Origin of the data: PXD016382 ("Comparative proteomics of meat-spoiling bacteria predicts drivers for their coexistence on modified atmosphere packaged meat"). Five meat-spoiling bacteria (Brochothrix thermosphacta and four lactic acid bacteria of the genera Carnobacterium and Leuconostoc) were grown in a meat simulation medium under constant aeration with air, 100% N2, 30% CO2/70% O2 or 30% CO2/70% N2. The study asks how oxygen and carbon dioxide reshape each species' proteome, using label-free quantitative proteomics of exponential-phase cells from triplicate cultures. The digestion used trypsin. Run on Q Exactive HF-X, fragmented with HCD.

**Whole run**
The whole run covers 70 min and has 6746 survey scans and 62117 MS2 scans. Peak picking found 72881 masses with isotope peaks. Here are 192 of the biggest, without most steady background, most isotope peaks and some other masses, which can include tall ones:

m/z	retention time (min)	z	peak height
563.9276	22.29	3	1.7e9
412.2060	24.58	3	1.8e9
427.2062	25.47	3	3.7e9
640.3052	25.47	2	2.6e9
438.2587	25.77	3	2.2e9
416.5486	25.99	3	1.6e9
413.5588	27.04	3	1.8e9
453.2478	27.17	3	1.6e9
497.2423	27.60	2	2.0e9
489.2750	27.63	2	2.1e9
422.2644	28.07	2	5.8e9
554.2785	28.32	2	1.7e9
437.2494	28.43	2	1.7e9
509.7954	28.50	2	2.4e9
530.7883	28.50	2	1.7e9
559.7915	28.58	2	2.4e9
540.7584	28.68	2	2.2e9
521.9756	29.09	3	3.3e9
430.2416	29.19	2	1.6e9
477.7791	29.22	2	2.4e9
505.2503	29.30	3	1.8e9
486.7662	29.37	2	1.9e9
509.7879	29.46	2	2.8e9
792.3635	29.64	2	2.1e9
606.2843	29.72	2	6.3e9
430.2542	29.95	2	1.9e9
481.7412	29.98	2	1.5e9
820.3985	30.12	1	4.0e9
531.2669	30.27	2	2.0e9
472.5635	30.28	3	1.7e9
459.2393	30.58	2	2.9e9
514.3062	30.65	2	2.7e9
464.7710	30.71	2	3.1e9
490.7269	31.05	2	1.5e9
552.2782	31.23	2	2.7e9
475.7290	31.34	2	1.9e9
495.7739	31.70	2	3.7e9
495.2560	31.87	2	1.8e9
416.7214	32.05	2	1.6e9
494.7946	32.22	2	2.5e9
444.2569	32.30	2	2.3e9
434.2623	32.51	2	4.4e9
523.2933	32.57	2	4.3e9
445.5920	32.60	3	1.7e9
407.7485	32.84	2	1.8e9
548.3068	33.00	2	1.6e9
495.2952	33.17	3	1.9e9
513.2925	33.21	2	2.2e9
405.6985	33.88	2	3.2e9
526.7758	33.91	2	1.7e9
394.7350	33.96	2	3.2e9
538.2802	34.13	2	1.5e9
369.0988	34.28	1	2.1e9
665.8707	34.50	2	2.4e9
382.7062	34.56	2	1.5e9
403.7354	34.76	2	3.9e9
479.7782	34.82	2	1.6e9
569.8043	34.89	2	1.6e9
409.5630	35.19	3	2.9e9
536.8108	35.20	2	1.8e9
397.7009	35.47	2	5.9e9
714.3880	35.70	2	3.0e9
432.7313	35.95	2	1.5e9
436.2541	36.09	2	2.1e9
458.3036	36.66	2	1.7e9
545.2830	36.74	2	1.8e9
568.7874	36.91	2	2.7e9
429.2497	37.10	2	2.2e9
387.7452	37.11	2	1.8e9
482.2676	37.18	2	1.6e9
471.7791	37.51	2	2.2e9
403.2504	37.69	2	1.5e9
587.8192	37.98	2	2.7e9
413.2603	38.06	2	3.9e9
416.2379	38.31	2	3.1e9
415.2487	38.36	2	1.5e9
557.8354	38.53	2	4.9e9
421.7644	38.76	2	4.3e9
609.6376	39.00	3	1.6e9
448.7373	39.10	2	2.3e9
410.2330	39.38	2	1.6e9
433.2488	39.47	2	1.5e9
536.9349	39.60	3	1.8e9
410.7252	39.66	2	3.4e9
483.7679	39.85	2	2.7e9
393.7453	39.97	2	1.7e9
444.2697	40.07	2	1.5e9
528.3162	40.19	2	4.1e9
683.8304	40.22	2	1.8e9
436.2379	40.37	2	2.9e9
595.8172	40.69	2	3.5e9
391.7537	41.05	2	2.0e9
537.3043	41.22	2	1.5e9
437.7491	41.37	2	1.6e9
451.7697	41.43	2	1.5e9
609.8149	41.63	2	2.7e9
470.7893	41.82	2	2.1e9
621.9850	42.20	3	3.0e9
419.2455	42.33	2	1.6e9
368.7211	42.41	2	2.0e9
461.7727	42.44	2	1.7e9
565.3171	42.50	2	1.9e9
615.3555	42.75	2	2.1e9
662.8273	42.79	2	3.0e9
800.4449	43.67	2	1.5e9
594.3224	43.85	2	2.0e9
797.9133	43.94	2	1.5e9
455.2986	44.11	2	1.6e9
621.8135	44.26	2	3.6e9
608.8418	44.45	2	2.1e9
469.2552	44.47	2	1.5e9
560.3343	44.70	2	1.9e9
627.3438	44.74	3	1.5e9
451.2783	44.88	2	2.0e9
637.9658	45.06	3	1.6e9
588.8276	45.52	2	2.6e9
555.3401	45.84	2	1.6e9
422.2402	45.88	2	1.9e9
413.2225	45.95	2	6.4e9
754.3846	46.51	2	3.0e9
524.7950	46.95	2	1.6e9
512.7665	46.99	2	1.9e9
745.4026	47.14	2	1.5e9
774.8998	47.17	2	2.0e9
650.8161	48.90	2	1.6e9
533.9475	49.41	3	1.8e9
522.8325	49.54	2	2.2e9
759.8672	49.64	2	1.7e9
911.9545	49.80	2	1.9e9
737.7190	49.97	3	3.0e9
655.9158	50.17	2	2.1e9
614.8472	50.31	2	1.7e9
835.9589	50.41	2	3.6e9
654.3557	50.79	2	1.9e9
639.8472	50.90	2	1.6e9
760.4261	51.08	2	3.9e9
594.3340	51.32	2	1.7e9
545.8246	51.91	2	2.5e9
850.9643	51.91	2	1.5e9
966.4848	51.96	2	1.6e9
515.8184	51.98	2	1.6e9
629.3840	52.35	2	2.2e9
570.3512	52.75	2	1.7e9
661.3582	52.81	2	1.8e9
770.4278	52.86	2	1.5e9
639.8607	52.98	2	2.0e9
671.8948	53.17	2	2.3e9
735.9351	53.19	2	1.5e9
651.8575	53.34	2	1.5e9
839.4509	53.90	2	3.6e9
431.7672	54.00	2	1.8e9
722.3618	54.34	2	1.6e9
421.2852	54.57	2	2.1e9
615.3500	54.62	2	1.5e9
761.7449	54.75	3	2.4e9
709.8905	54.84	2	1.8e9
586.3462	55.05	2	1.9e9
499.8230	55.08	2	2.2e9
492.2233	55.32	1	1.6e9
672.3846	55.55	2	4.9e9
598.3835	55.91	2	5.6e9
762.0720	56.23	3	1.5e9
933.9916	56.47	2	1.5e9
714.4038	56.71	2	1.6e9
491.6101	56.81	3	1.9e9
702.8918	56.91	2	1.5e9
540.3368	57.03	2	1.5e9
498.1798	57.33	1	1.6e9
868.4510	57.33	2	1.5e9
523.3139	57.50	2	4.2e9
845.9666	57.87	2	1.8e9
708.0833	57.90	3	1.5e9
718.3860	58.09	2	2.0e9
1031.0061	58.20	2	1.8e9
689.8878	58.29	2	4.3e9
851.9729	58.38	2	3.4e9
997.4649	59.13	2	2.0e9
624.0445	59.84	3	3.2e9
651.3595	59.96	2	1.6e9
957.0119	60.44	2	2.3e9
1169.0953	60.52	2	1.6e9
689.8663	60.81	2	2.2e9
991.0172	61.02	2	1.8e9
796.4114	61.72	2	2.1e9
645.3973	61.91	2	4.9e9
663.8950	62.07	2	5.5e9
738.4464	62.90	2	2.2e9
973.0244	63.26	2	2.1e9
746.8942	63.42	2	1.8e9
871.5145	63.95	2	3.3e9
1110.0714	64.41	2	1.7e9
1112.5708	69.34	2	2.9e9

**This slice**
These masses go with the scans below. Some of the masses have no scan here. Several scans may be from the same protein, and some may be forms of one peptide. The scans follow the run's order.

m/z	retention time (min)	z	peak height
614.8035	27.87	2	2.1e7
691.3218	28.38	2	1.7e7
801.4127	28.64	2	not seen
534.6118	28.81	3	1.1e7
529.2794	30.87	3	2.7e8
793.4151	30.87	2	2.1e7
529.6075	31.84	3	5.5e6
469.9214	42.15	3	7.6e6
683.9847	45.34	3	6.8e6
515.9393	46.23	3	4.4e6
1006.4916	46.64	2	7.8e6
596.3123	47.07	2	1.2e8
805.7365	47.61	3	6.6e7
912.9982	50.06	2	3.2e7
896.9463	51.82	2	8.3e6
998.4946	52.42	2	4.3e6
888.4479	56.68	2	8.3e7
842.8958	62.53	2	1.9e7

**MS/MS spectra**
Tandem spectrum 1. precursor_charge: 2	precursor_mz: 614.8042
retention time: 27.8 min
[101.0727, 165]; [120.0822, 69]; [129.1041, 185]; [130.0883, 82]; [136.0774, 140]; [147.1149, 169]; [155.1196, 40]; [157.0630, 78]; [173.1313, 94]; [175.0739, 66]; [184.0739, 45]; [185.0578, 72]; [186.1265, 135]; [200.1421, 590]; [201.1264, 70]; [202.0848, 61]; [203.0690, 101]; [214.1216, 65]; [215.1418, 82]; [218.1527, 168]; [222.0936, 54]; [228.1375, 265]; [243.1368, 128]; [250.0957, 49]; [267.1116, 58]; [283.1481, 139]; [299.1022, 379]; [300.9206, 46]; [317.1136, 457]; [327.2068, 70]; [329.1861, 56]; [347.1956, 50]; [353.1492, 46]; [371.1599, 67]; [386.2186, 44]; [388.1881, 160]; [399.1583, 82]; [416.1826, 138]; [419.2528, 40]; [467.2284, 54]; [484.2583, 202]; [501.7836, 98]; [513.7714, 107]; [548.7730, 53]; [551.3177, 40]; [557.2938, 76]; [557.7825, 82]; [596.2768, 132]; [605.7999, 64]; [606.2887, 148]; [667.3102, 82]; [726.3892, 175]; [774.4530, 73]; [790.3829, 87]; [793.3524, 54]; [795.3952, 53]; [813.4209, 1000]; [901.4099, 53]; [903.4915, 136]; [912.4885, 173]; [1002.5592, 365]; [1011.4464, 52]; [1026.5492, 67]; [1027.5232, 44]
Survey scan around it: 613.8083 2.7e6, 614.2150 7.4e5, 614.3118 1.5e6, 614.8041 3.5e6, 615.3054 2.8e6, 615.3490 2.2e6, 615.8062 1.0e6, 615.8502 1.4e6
What each peak is: y1 (147.1149) | y2 (218.1527) | y3 (347.1956) | y4 (484.2583) | y6 (726.3892) | y7 (813.4209) | y8 (912.4885) | y9 (1027.5232) | y10^2 (557.7825) | b2 (202.0848) | b3 (317.1136) | b4 (416.1826) | b9 (1011.4464) | y1-H2O (129.1041) | y1-NH3 (130.0883) | y2-H2O (200.1421) | y2-NH3 (201.1264) | y3-H2O (329.1861) | y4-NH3 (467.2284) | y5-NH3 (596.2768) | y10-H2O^2 (548.7730) | b2-H2O (184.0739) | b2-NH3 (185.0578) | b3-H2O (299.1022) | b4-NH3 (399.1583) | a4 (388.1881) | prec-H2O^2 (605.7999) | prec-NH3^2 (606.2887) | internal SN[Deamidated]-CO (175.0739) | internal SN[Deamidated] (203.0690) | internal LE-CO (215.1418) | internal LE (243.1368) | internal EH (267.1116)
Best match: NSN[Deamidated]VSLEHEAK
Estimated confidence: 60%
Also possible: N[Deamidated]SNVSLEHEAK, 40%
The site of the modification is ambiguous.
Protein: Fe-S cluster assembly protein SufB (sufB, A0AAW8RE25)

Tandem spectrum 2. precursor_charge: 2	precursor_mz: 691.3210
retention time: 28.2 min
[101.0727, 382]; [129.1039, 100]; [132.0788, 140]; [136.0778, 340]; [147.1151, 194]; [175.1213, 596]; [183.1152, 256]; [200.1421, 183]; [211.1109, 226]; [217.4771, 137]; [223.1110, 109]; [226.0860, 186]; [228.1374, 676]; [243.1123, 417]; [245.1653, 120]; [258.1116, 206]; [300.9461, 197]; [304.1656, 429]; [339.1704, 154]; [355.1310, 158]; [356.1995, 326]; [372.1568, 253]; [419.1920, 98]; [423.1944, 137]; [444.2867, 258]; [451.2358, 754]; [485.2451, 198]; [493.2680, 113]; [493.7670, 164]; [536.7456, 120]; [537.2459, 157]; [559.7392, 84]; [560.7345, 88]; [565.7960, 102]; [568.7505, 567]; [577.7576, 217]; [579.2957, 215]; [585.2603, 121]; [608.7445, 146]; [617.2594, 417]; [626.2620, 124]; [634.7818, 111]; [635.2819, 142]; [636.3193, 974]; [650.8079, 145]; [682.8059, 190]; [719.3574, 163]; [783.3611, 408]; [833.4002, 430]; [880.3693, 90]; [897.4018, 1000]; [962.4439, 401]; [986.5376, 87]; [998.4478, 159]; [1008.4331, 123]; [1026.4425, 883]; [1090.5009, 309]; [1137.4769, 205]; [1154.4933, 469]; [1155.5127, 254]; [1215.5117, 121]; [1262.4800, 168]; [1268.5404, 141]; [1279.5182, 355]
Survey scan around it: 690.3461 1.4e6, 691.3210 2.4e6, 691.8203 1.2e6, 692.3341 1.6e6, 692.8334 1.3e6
What each peak is: y1 (175.1213) | y2 (304.1656) | y3 (451.2358) | y4 (579.2957) | y5 (636.3193) | y6 (783.3611) | y7 (897.4018) | y8 (1026.4425) | y9 (1154.4933) | y9^2 (577.7576) | y10 (1268.5404) | y10^2 (634.7818) | b2 (228.1374) | b3 (356.1995) | b4 (485.2451) | y6-CH4SO (719.3574) | y7-CH4SO (833.4002) | y7-NH3 (880.3693) | y8-CH4SO (962.4439) | y8-H2O (1008.4331) | y9-CH4SO (1090.5009) | y9-NH3 (1137.4769) | y9-H2O^2 (568.7505) | y10-NH3^2 (626.2620) | b2-NH3 (211.1109) | b3-NH3 (339.1704) | a2 (200.1421) | prec-NH3^2 (682.8059) | internal NQ (243.1123) | internal QE (258.1116) | internal NQE (372.1568) | immonium Q (101.0727) | y10^2 13C (635.2819)
Best match: INQENM[Oxidation]GQFER
Estimated confidence: 99%
Also possible: none
Protein: Fe-S cluster assembly protein SufB (sufB, A0AAW8RE25)

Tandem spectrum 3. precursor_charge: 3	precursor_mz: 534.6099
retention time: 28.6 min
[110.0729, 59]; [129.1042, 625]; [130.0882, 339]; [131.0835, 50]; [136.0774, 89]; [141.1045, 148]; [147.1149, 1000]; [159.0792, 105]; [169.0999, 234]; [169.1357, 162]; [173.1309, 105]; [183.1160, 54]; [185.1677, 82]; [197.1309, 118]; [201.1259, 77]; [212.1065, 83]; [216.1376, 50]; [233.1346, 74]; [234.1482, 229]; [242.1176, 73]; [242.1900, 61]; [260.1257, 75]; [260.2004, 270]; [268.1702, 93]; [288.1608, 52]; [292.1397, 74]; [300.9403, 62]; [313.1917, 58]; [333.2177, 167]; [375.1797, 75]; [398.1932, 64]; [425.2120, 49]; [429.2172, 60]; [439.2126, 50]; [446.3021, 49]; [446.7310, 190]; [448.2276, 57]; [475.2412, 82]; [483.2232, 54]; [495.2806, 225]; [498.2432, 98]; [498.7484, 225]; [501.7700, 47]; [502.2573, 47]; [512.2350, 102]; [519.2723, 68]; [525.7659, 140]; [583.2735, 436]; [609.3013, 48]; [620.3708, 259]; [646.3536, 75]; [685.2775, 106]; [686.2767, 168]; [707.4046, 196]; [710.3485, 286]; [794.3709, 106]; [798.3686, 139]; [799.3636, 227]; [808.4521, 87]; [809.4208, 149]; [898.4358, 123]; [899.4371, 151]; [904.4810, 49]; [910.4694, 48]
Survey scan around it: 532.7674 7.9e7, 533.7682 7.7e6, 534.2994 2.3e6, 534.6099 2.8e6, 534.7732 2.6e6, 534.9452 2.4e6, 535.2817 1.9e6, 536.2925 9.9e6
What each peak is: y1 (147.1149) | y2 (234.1482) | y3 (333.2177) | y4 (446.3021) | y6 (620.3708) | y7 (707.4046) | y8 (808.4521) | b3 (398.1932) | b4 (512.2350) | b5 (583.2735) | b5^2 (292.1397) | b7 (794.3709) | y1-H2O (129.1042) | y1-NH3 (130.0882) | y2-H2O (216.1376) | y9-H2O (904.4810) | y10-NH3^2 (501.7700) | b2-CH4SO (197.1309) | b5-CH4SO (519.2723) | b8-H2O^2 (439.2126) | a2 (233.1346) | internal SSI (288.1608) | immonium H (110.0729)
Best match: M[Oxidation]IHNAPNTSSSIVSK
Estimated confidence: 99%
Also possible: none
Protein: Fe-S cluster assembly protein SufB (sufB, A0AAW8RE25)
Another precursor seems to contribute: TGTVTM[Oxidation]DVTK [z=2] - b2 (159.0792) | b3 (260.1257) | y5 (609.3013) | y6 (710.3485) | y7 (809.4208) | y8 (910.4694)

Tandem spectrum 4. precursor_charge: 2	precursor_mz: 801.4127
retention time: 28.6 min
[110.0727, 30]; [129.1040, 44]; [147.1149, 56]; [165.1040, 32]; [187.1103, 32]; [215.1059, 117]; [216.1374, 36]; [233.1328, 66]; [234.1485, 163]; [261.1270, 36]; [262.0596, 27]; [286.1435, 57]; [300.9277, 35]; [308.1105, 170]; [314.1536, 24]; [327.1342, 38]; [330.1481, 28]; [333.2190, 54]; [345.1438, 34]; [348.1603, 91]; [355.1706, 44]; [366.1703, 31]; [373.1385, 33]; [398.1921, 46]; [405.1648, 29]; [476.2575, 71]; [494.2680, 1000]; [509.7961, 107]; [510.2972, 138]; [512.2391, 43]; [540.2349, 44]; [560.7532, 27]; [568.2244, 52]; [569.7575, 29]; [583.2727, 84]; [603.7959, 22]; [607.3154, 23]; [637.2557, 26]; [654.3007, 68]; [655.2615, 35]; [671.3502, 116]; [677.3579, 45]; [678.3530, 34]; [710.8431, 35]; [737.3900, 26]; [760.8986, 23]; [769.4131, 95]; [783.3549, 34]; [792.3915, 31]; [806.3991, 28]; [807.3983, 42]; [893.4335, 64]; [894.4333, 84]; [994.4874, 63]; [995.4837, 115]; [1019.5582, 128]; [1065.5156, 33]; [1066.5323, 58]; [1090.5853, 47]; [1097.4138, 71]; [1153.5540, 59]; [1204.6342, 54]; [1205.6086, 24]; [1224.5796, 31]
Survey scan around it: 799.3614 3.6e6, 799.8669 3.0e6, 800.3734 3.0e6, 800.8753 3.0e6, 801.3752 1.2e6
The same neutral mass as scan 3, in a different charge state and at about the same time. Shared peaks include that scan's b3, b4, b5, y1, y2 and y3.
What each peak is: y1 (147.1149) | y2 (234.1485) | y3 (333.2190) | y10 (1019.5582) | y11 (1090.5853) | y12 (1204.6342) | y13^2 (671.3502) | b2 (261.1270) | b3 (398.1921) | b4 (512.2391) | b5 (583.2727) | y1-H2O (129.1040) | y2-H2O (216.1374) | b11-H2O^2 (569.7575) | b12-CH4SO (1205.6086) | a2 (233.1328) | prec-CH4SO^2 (769.4131) | immonium H (110.0727)
Best match: M[Oxidation]IHNAPNTSSSIVSK
Estimated confidence: 99%
Also possible: none
Protein: Fe-S cluster assembly protein SufB (sufB, A0AAW8RE25)

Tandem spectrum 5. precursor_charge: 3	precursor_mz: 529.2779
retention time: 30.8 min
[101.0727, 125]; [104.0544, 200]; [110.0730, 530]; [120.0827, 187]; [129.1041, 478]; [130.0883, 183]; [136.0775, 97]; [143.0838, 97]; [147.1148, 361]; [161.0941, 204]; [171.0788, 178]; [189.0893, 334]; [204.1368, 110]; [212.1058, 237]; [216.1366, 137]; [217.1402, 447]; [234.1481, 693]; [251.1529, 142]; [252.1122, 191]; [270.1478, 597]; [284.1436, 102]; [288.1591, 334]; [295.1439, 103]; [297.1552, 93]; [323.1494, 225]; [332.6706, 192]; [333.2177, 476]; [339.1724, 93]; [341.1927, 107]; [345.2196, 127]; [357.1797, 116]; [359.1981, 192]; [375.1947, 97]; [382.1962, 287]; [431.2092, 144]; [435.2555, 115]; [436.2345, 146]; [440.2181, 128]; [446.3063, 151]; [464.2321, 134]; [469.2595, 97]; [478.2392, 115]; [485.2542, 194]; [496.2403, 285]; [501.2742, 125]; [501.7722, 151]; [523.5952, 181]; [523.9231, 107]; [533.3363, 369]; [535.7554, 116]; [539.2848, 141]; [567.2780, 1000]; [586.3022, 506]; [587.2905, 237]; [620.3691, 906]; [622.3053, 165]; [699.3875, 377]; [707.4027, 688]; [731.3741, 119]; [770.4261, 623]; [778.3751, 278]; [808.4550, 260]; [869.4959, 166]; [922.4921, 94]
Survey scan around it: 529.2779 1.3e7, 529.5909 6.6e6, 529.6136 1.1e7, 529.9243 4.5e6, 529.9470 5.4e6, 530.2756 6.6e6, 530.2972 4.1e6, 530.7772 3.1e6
Against scan 3, this peptide measures about 16.00 Da lighter. Shared peaks include scan 3's y1, y2, y3, y4, y6, y7 and y8. Moved by the same mass, divided by the ion's charge: scan 3's b3 to 382.1962, b4 to 496.2403, b5 to 567.2780, b5^2 to 284.1436, b7 to 778.3751.
What each peak is: y1 (147.1148) | y2 (234.1481) | y3 (333.2177) | y4 (446.3063) | y5 (533.3363) | y6 (620.3691) | y7 (707.4027) | y8 (808.4550) | y9 (922.4921) | b3 (382.1962) | b4 (496.2403) | b5 (567.2780) | b5^2 (284.1436) | b6^2 (332.6706) | b7 (778.3751) | b8^2 (440.2181) | y1-H2O (129.1041) | y1-NH3 (130.0883) | y2-H2O (216.1366) | y10-H2O^2 (501.2742) | b8-H2O^2 (431.2092) | a2 (217.1402) | a5 (539.2848) | internal TS-CO (161.0941) | internal TS-H2O (171.0788) | internal TS (189.0893) | internal PN (212.1058) | internal IH (251.1529) | internal HN (252.1122) | internal SSI-H2O (270.1478) | internal SSI (288.1591) | internal HNA (323.1494) | internal SSSI (375.1947) | internal IHNA (436.2345) | immonium M (104.0544) | immonium H (110.0730) | y10-H2O^2 13C (501.7722)
Best match: MIHNAPNTSSSIVSK
Estimated confidence: 99%
Also possible: none
Protein: Fe-S cluster assembly protein SufB (sufB, A0AAW8RE25)

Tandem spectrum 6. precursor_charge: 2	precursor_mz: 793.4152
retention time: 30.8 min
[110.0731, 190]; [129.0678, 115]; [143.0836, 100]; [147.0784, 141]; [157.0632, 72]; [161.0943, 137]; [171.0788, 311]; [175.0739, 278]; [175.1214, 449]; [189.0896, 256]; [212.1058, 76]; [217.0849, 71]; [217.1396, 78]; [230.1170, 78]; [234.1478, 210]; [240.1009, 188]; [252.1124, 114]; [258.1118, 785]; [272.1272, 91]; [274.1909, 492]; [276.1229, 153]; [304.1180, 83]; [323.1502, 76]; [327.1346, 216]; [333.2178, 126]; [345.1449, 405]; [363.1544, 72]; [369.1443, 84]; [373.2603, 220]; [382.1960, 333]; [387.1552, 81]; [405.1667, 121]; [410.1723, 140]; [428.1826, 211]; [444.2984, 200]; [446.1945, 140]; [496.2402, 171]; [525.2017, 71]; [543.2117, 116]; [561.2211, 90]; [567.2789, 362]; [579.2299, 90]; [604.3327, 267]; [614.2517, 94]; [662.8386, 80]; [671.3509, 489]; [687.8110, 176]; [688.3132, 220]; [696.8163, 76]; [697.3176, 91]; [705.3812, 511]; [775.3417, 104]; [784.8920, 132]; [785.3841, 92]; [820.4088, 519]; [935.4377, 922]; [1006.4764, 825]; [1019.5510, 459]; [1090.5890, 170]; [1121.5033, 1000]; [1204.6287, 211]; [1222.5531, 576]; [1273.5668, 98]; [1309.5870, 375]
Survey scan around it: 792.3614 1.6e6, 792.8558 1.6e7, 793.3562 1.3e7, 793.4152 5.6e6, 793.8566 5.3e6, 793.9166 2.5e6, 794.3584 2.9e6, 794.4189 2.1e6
The same neutral mass as scan 5, at another charge and at about the same time. Shared peaks include scan 5's b3, b4, b5, y2 and y3.
What each peak is: y2 (234.1478) | y3 (333.2178) | y10 (1019.5510) | y11 (1090.5890) | y12 (1204.6287) | y13^2 (671.3509) | b3 (382.1960) | b4 (496.2402) | b5 (567.2789) | y13-NH3^2 (662.8386) | a2 (217.1396) | immonium H (110.0731)
Best match: MIHNAPNTSSSIVSK
Estimated confidence: 90%
Also possible: none
Protein: Fe-S cluster assembly protein SufB (sufB, A0AAW8RE25)

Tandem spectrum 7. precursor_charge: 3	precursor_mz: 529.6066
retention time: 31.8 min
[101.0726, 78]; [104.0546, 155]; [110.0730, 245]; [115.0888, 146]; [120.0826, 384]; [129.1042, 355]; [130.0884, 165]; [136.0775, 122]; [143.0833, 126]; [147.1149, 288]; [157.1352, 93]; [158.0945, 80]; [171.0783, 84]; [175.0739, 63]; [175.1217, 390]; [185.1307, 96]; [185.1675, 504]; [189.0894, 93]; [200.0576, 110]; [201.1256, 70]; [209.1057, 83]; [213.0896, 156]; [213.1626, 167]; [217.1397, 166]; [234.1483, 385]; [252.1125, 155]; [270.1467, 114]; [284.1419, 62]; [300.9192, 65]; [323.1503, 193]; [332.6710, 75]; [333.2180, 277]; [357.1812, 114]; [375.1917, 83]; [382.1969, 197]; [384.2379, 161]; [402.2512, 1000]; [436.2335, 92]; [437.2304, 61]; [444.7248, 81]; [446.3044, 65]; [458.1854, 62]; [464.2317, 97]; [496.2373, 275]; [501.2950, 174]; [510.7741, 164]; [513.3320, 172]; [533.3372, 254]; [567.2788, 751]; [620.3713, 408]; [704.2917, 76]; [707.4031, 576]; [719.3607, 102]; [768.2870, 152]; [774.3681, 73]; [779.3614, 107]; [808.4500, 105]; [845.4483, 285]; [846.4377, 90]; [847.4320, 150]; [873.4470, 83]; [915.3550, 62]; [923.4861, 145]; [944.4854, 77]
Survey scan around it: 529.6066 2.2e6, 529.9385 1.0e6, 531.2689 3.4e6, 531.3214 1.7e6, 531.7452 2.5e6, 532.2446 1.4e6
Relative to scan 6, this peptide measures about 0.98 Da heavier. Recurring here: scan 6's b3, b4, b5, y2 and y3.
What each peak is: y1 (147.1149) | y2 (234.1483) | y3 (333.2180) | y4 (446.3044) | y5 (533.3372) | y6 (620.3713) | y7 (707.4031) | y8 (808.4500) | y9 (923.4861) | y10^2 (510.7741) | b3 (382.1969) | b4 (496.2373) | b5 (567.2788) | b5^2 (284.1419) | b6^2 (332.6710) | b7 (779.3614) | y1-H2O (129.1042) | y1-NH3 (130.0884) | a2 (217.1397) | internal TS-H2O (171.0783) | internal SS (175.0739) | internal IV-CO (185.1675) | internal TS (189.0894) | internal SI (201.1256) | internal PN[Deamidated] (213.0896) | internal IV (213.1626) | internal HN (252.1125) | internal HNA (323.1503) | internal SSSI (375.1917) | internal IHNA (436.2335) | immonium M (104.0546) | immonium H (110.0730)
Best match: MIHNAPN[Deamidated]TSSSIVSK
Estimated confidence: 99%
Also possible: none
Protein: Fe-S cluster assembly protein SufB (sufB, A0AAW8RE25)

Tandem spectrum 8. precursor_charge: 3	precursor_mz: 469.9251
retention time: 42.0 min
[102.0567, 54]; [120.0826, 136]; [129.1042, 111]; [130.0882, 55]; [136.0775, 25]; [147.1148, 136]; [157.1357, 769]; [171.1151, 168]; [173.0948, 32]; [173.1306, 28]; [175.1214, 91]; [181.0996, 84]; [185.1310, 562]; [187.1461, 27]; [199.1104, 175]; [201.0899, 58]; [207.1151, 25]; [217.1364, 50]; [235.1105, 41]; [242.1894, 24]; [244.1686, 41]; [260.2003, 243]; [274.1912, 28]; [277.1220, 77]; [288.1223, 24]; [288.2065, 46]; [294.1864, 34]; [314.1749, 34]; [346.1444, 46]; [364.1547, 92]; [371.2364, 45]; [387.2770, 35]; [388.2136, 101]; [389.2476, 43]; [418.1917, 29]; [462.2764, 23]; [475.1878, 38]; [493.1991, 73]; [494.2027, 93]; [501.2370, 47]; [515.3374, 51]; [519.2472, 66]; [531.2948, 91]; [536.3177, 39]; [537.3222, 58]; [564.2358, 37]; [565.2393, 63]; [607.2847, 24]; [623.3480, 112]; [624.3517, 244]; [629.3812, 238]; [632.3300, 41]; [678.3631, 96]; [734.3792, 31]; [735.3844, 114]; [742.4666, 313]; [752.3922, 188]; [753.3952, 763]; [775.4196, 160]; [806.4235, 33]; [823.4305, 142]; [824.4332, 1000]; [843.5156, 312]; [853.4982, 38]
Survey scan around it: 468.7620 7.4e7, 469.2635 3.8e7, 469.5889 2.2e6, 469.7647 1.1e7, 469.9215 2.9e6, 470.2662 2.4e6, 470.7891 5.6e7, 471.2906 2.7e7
What each peak is: y1 (175.1214) | y2 (288.2065) | y4 (531.2948) | y5 (678.3631) | y6 (775.4196) | y6^2 (388.2136) | b5 (519.2472) | b6 (632.3300) | b2-NH3 (199.1104) | b4-NH3^2 (201.0899) | b5-H2O (501.2370) | immonium E (102.0567) | immonium F (120.0826)
Best match: SKSDTIPFNEIR isolated at M+1
Estimated confidence: 90%
Also possible: none
Protein: Fe-S cluster assembly protein SufB (sufB, A0AAW8RE25)

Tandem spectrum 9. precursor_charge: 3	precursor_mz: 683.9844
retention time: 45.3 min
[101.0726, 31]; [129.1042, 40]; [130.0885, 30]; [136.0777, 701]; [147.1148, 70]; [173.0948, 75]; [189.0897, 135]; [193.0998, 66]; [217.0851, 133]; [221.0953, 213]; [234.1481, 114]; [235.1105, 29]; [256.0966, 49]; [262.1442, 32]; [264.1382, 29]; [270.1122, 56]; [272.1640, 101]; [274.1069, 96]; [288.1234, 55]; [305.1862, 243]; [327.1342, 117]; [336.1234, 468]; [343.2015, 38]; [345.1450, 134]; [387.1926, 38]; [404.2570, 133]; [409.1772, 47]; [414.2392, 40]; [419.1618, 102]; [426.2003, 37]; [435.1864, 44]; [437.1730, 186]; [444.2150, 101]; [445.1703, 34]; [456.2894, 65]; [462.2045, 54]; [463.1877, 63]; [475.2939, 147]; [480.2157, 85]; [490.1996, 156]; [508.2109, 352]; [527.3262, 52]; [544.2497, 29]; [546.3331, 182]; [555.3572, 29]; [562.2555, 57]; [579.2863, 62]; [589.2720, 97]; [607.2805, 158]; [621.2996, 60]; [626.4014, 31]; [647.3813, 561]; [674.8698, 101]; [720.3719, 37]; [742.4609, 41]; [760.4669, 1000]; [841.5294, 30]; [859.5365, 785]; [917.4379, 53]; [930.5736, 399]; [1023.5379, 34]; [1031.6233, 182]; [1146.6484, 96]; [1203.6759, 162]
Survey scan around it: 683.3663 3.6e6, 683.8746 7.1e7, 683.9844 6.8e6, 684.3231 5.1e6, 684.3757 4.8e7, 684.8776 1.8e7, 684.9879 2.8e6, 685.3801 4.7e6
What each peak is: y1 (147.1148) | y2 (262.1442) | y3^2 (189.0897) | y4 (508.2109) | y5 (621.2996) | y16^2 (917.4379) | b2 (217.0851) | b3 (274.1069) | y1-H2O (129.1042) | y1-NH3 (130.0885) | y4-H2O (490.1996) | b3-H2O (256.0966)
Best match: SEGSISHIEC[Carbamidomethyl]DTIIMDDK
Estimated confidence: 90%
Also possible: none
Protein: Fe-S cluster assembly protein SufB (sufB, A0AAW8RE25)
Another precursor seems to contribute: YGDTAVLTAAVASK [z=2] - b2 (221.0953) | y2 (234.1481) | y3 (305.1862) | b3 (336.1234) | y4 (404.2570) | b4 (437.1730) | y5 (475.2939) | y6 (546.3331) | b6 (607.2805) | y7 (647.3813) | y8 (760.4669) | y9 (859.5365) | y10 (930.5736) | y11 (1031.6233) | y12 (1146.6484) | y13 (1203.6759)

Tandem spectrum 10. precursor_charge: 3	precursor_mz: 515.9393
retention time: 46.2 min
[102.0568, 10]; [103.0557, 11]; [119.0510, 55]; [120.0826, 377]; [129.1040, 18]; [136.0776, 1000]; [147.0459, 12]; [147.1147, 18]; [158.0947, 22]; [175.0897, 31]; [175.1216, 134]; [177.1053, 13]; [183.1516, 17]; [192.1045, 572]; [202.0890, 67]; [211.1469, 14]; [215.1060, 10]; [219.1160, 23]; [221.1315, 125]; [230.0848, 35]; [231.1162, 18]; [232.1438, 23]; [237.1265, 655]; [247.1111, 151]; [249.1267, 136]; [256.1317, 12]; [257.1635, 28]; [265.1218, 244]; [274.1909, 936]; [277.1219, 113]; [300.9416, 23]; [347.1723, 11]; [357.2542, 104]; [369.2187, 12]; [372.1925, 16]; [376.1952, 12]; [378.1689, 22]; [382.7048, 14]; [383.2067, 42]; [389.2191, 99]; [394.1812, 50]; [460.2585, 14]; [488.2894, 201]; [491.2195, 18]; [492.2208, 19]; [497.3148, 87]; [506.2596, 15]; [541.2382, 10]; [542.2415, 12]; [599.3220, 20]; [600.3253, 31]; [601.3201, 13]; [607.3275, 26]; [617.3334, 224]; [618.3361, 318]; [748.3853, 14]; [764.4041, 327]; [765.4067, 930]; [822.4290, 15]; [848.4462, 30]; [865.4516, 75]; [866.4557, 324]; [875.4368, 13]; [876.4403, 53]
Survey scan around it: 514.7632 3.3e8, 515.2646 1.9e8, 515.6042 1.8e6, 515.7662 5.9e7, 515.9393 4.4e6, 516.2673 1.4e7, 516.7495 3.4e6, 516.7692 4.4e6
What each peak is: y1 (175.1216) | y2 (232.1438) | y3 (347.1723) | y4 (460.2585) | y5 (607.3275) | y1-NH3 (158.0947) | immonium F (120.0826) | immonium Y (136.0776)
Best match: TTM[Oxidation]KYPSIFLDGR isolated at M+1
Estimated confidence: 35%
Also possible: none
Protein: Fe-S cluster assembly protein SufB (sufB, A0AAW8RE25), if the peptide is right

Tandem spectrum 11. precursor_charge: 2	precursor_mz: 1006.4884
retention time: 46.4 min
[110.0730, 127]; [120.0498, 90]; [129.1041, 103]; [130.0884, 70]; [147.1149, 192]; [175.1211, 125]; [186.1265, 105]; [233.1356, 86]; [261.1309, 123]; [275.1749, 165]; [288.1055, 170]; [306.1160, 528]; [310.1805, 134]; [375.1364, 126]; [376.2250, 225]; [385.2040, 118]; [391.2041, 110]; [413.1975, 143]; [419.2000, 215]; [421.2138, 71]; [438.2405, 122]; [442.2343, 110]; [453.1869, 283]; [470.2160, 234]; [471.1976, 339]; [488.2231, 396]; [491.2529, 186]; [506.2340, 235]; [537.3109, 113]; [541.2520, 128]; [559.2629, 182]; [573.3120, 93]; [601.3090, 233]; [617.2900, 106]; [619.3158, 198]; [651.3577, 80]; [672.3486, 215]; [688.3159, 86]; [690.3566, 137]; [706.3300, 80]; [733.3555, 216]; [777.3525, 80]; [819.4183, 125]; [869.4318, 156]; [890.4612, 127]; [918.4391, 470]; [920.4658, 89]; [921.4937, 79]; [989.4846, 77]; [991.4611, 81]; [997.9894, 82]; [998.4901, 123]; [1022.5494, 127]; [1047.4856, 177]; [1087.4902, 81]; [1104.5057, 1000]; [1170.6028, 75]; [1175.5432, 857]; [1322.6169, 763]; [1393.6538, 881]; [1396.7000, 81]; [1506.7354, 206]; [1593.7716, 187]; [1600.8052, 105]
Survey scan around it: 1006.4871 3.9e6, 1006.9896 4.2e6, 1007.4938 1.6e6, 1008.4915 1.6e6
What each peak is: y1 (147.1149) | y3 (275.1749) | y4 (376.2250) | y5 (491.2529) | y7 (733.3555) | y9 (918.4391) | y10 (1047.4856) | y11 (1104.5057) | y12 (1175.5432) | y13 (1322.6169) | y15 (1506.7354) | y16 (1593.7716) | b3 (306.1160) | b4 (419.2000) | b5 (506.2340) | b6 (619.3158) | b7 (690.3566) | b14 (1393.6538) | y1-H2O (129.1041) | y1-NH3 (130.0884) | y11-NH3 (1087.4902) | b3-H2O (288.1055) | b5-CH4SO (442.2343) | b5-H2O (488.2231) | b6-H2O (601.3090) | b7-H2O (672.3486) | b8-H2O (819.4183) | b9-H2O (890.4612) | a4 (391.2041) | internal M[Oxidation]L-CO (233.1356) | internal M[Oxidation]L (261.1309)
Best match: GTM[Oxidation]LSIAFAGEGQNQDTGAK
Estimated confidence: 99%
Also possible: none
Protein: Fe-S cluster assembly protein SufB (sufB, A0AAW8RE25)

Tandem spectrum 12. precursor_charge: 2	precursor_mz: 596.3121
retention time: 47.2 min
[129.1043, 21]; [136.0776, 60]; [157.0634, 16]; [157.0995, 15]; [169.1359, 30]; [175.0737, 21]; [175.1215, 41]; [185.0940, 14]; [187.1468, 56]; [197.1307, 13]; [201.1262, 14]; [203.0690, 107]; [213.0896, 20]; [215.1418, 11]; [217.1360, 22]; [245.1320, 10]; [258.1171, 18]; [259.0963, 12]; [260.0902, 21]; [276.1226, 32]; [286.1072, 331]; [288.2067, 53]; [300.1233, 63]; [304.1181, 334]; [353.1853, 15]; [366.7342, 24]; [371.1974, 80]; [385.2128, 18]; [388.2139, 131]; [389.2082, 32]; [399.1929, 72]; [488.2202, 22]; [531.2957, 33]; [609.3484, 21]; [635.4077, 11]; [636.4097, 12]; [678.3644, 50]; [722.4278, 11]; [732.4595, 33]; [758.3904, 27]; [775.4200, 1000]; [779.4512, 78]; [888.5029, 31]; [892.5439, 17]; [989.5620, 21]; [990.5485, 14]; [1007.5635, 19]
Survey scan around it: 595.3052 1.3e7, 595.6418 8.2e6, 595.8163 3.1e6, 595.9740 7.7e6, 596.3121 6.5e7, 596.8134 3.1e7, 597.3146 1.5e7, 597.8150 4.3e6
What each peak is: y1 (175.1215) | y2 (288.2067) | y4 (531.2957) | y5 (678.3644) | y6 (775.4200) | y6^2 (388.2139) | y7 (888.5029) | y8 (989.5620) | b2 (203.0690) | b3 (304.1181) | y6-NH3 (758.3904) | b3-H2O (286.1072) | b4-H2O (399.1929) | a2 (175.0737) | a3 (276.1226) | internal TI-CO (187.1468) | internal TI-H2O (197.1307) | internal TI (215.1418) | internal PF-CO (217.1360) | internal PF (245.1320) | internal PFNE (488.2202)
Best match: SDTIPFNEIR
Estimated confidence: 99%
Also possible: none
Protein: Fe-S cluster assembly protein SufB (sufB, A0AAW8RE25)

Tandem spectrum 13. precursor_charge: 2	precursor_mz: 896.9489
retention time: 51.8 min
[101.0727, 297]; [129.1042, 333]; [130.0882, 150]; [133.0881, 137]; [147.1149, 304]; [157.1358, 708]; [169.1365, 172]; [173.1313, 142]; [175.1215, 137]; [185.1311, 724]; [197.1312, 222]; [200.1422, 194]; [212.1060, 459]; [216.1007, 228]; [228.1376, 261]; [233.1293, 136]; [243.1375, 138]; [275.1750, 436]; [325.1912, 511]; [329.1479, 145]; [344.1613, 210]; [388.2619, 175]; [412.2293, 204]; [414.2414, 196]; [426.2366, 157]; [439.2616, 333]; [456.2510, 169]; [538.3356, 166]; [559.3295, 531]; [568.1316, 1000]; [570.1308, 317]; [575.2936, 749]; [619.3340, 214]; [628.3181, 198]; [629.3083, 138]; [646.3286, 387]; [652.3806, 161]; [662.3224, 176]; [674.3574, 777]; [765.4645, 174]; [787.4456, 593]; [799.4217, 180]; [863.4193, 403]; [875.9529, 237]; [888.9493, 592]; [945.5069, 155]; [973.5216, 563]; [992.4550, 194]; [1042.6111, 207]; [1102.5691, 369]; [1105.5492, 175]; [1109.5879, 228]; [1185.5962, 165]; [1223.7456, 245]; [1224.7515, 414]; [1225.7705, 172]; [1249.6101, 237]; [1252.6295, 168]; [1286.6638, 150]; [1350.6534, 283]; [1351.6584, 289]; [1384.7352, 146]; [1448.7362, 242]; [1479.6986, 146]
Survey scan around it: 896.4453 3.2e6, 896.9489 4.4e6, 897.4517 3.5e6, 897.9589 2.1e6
What each peak is: y1 (147.1149) | y3 (275.1750) | y4 (388.2619) | y6 (559.3295) | y7 (674.3574) | y8 (787.4456) | y9 (973.5216) | y10 (1102.5691) | y11 (1249.6101) | y12 (1350.6534) | b2 (185.1311) | y1-H2O (129.1042) | y1-NH3 (130.0882) | y2-H2O (200.1422) | y12-CH4SO (1286.6638) | a2 (157.1358) | y12 13C (1351.6584)
Best match: ALEGATM[Oxidation]EWIDGNLGAK isolated at M+1
Estimated confidence: 99%
Also possible: none
Protein: Fe-S cluster assembly protein SufB (sufB, A0AAW8RE25)

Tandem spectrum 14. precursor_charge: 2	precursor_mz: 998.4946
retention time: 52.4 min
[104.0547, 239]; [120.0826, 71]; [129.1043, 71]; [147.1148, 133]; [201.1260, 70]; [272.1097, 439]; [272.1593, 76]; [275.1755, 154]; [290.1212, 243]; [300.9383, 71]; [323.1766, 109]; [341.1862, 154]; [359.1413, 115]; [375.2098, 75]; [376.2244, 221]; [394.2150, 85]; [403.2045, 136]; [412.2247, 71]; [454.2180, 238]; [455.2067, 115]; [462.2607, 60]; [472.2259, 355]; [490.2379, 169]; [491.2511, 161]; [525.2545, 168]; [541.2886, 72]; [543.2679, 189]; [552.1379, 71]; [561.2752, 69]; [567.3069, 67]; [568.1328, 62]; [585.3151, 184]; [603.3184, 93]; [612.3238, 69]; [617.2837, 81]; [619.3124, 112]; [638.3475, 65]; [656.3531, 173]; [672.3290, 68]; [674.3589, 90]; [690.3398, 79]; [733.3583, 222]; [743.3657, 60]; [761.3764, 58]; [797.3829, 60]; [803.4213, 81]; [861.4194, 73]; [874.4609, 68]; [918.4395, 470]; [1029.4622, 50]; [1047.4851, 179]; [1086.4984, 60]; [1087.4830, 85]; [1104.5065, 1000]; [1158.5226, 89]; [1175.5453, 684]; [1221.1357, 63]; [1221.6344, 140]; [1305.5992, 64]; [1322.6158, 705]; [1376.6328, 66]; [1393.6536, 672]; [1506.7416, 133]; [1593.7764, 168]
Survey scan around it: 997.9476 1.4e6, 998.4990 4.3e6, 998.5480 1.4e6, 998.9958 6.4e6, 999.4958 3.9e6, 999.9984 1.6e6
Against scan 11, the neutral mass is about 15.99 Da lighter. Shared peaks include scan 11's y7, y9, y10, y11, y12, y13, y15 and y16. Shifted by that mass: scan 11's b3 to 290.1212, b4 to 403.2045, b5 to 490.2379, b7 to 674.3589.
What each peak is: y1 (147.1148) | y3 (275.1755) | y4 (376.2244) | y5 (491.2511) | y6 (619.3124) | y7 (733.3583) | y8 (861.4194) | y9 (918.4395) | y10 (1047.4851) | y11 (1104.5065) | y12 (1175.5453) | y13 (1322.6158) | y14 (1393.6536) | y15 (1506.7416) | y16 (1593.7764) | y16^2 (797.3829) | b3 (290.1212) | b4 (403.2045) | b5 (490.2379) | b7 (674.3589) | y1-H2O (129.1043) | y2-NH3 (201.1260) | y11-H2O (1086.4984) | y11-NH3 (1087.4830) | y12-NH3 (1158.5226) | y13-NH3 (1305.5992) | y14-NH3 (1376.6328) | b3-H2O (272.1097) | b5-H2O (472.2259) | b6-H2O (585.3151) | b7-H2O (656.3531) | b8-H2O (803.4213) | b9-H2O (874.4609) | a4 (375.2098) | immonium M (104.0547) | immonium F (120.0826)
Best match: GTMLSIAFAGEGQNQDTGAK
Estimated confidence: 99%
Also possible: none
Protein: Fe-S cluster assembly protein SufB (sufB, A0AAW8RE25)

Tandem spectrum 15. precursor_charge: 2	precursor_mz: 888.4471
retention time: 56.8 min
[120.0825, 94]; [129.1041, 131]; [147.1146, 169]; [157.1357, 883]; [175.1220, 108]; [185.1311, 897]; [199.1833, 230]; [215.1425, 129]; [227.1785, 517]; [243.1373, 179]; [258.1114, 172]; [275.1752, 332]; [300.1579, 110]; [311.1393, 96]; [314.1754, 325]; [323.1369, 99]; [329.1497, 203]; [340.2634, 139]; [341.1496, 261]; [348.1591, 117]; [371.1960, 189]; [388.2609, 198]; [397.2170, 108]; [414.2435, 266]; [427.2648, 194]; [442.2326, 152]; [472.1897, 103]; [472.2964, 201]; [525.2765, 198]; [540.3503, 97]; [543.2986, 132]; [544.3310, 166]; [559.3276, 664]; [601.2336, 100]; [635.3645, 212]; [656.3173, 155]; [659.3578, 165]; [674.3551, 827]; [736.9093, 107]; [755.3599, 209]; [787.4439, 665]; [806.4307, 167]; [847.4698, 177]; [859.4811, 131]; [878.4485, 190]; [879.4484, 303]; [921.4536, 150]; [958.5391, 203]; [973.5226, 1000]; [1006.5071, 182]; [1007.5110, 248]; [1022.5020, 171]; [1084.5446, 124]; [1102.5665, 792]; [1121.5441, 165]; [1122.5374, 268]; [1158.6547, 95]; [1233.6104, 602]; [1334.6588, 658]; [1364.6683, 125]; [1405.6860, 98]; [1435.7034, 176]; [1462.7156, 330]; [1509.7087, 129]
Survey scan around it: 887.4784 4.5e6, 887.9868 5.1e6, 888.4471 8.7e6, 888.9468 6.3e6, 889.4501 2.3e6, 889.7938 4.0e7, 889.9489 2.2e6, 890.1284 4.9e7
What each peak is: y1 (147.1146) | y3 (275.1752) | y4 (388.2609) | y6 (559.3276) | y7 (674.3551) | y8 (787.4439) | y9 (973.5226) | y10 (1102.5665) | y11 (1233.6104) | y12 (1334.6588) | y13 (1405.6860) | y14 (1462.7156) | b2 (185.1311) | b3 (314.1754) | b4 (371.1960) | b5 (442.2326) | y1-H2O (129.1041) | b6-H2O (525.2765) | b7-H2O (656.3173) | a2 (157.1357) | a5 (414.2435) | prec-H2O^2 (879.4484) | internal LE-CO (215.1425) | internal LE (243.1373) | internal EGA (258.1114) | internal LEG (300.1579)
Best match: ALEGATMEWIDGNLGAK
Estimated confidence: 99%
Also possible: none
Protein: Fe-S cluster assembly protein SufB (sufB, A0AAW8RE25)
Another precursor seems to contribute: ILIAELDGAGADYPLSR [z=2] - y1 (175.1220) | b2 (227.1785) | b3 (340.2634) | y4 (472.2964) | b5 (540.3503) | y8 (878.4485) | y10 (1006.5071) | y11 (1121.5441)

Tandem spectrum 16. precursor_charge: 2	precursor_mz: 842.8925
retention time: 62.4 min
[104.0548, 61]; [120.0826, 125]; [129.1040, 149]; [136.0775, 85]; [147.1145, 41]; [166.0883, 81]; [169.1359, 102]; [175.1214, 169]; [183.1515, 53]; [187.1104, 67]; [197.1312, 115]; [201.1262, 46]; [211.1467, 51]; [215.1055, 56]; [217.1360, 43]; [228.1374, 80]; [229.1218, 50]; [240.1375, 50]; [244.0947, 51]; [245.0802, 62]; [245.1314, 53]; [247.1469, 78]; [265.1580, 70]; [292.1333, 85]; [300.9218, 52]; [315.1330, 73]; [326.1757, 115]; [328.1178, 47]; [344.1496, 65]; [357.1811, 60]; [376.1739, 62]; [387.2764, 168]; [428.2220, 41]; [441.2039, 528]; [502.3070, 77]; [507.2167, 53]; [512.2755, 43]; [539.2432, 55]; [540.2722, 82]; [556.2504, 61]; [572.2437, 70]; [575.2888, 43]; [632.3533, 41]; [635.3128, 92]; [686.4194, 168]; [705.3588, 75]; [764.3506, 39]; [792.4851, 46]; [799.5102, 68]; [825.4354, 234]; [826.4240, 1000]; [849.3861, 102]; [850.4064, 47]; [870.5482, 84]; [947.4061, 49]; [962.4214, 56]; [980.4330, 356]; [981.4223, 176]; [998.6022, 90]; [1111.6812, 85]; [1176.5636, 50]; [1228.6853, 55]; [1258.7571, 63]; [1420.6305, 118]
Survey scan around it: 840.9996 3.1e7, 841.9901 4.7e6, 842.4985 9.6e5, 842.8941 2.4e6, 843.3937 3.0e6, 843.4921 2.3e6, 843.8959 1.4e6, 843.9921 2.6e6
What each peak is: none
Best match: unknown

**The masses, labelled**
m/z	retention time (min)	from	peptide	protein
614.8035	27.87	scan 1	NSN[Deamidated]VSLEHEAK (site uncertain)	sufB
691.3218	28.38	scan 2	INQENM[Oxidation]GQFER	sufB
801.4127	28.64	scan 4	M[Oxidation]IHNAPNTSSSIVSK	sufB
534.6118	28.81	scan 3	M[Oxidation]IHNAPNTSSSIVSK	sufB
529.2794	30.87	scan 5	MIHNAPNTSSSIVSK	sufB
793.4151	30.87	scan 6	MIHNAPNTSSSIVSK	sufB
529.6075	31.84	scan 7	MIHNAPN[Deamidated]TSSSIVSK	sufB
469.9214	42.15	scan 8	SKSDTIPFNEIR isolated at M+1	sufB
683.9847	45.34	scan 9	SEGSISHIEC[Carbamidomethyl]DTIIMDDK	sufB
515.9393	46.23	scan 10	TTM[Oxidation]KYPSIFLDGR isolated at M+1 (only a guess)	sufB, if the peptide is right
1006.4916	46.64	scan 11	GTM[Oxidation]LSIAFAGEGQNQDTGAK	sufB
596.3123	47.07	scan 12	SDTIPFNEIR	sufB
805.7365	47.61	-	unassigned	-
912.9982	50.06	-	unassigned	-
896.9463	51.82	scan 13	ALEGATM[Oxidation]EWIDGNLGAK isolated at M+1	sufB
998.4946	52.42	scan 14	GTMLSIAFAGEGQNQDTGAK	sufB
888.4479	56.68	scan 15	ALEGATMEWIDGNLGAK	sufB
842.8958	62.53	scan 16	unassigned	-

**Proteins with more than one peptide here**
- Scans 1, 2, 3, 4, 5, 6, 7, 8, 9, 11, 12, 13, 14 and 15: 8 peptides of Fe-S cluster assembly protein SufB (sufB, A0AAW8RE25). These scans cover residues 203-213, 277-293, 310-344 and 365-405 of its 464 residues. Scan 10 may belong here too.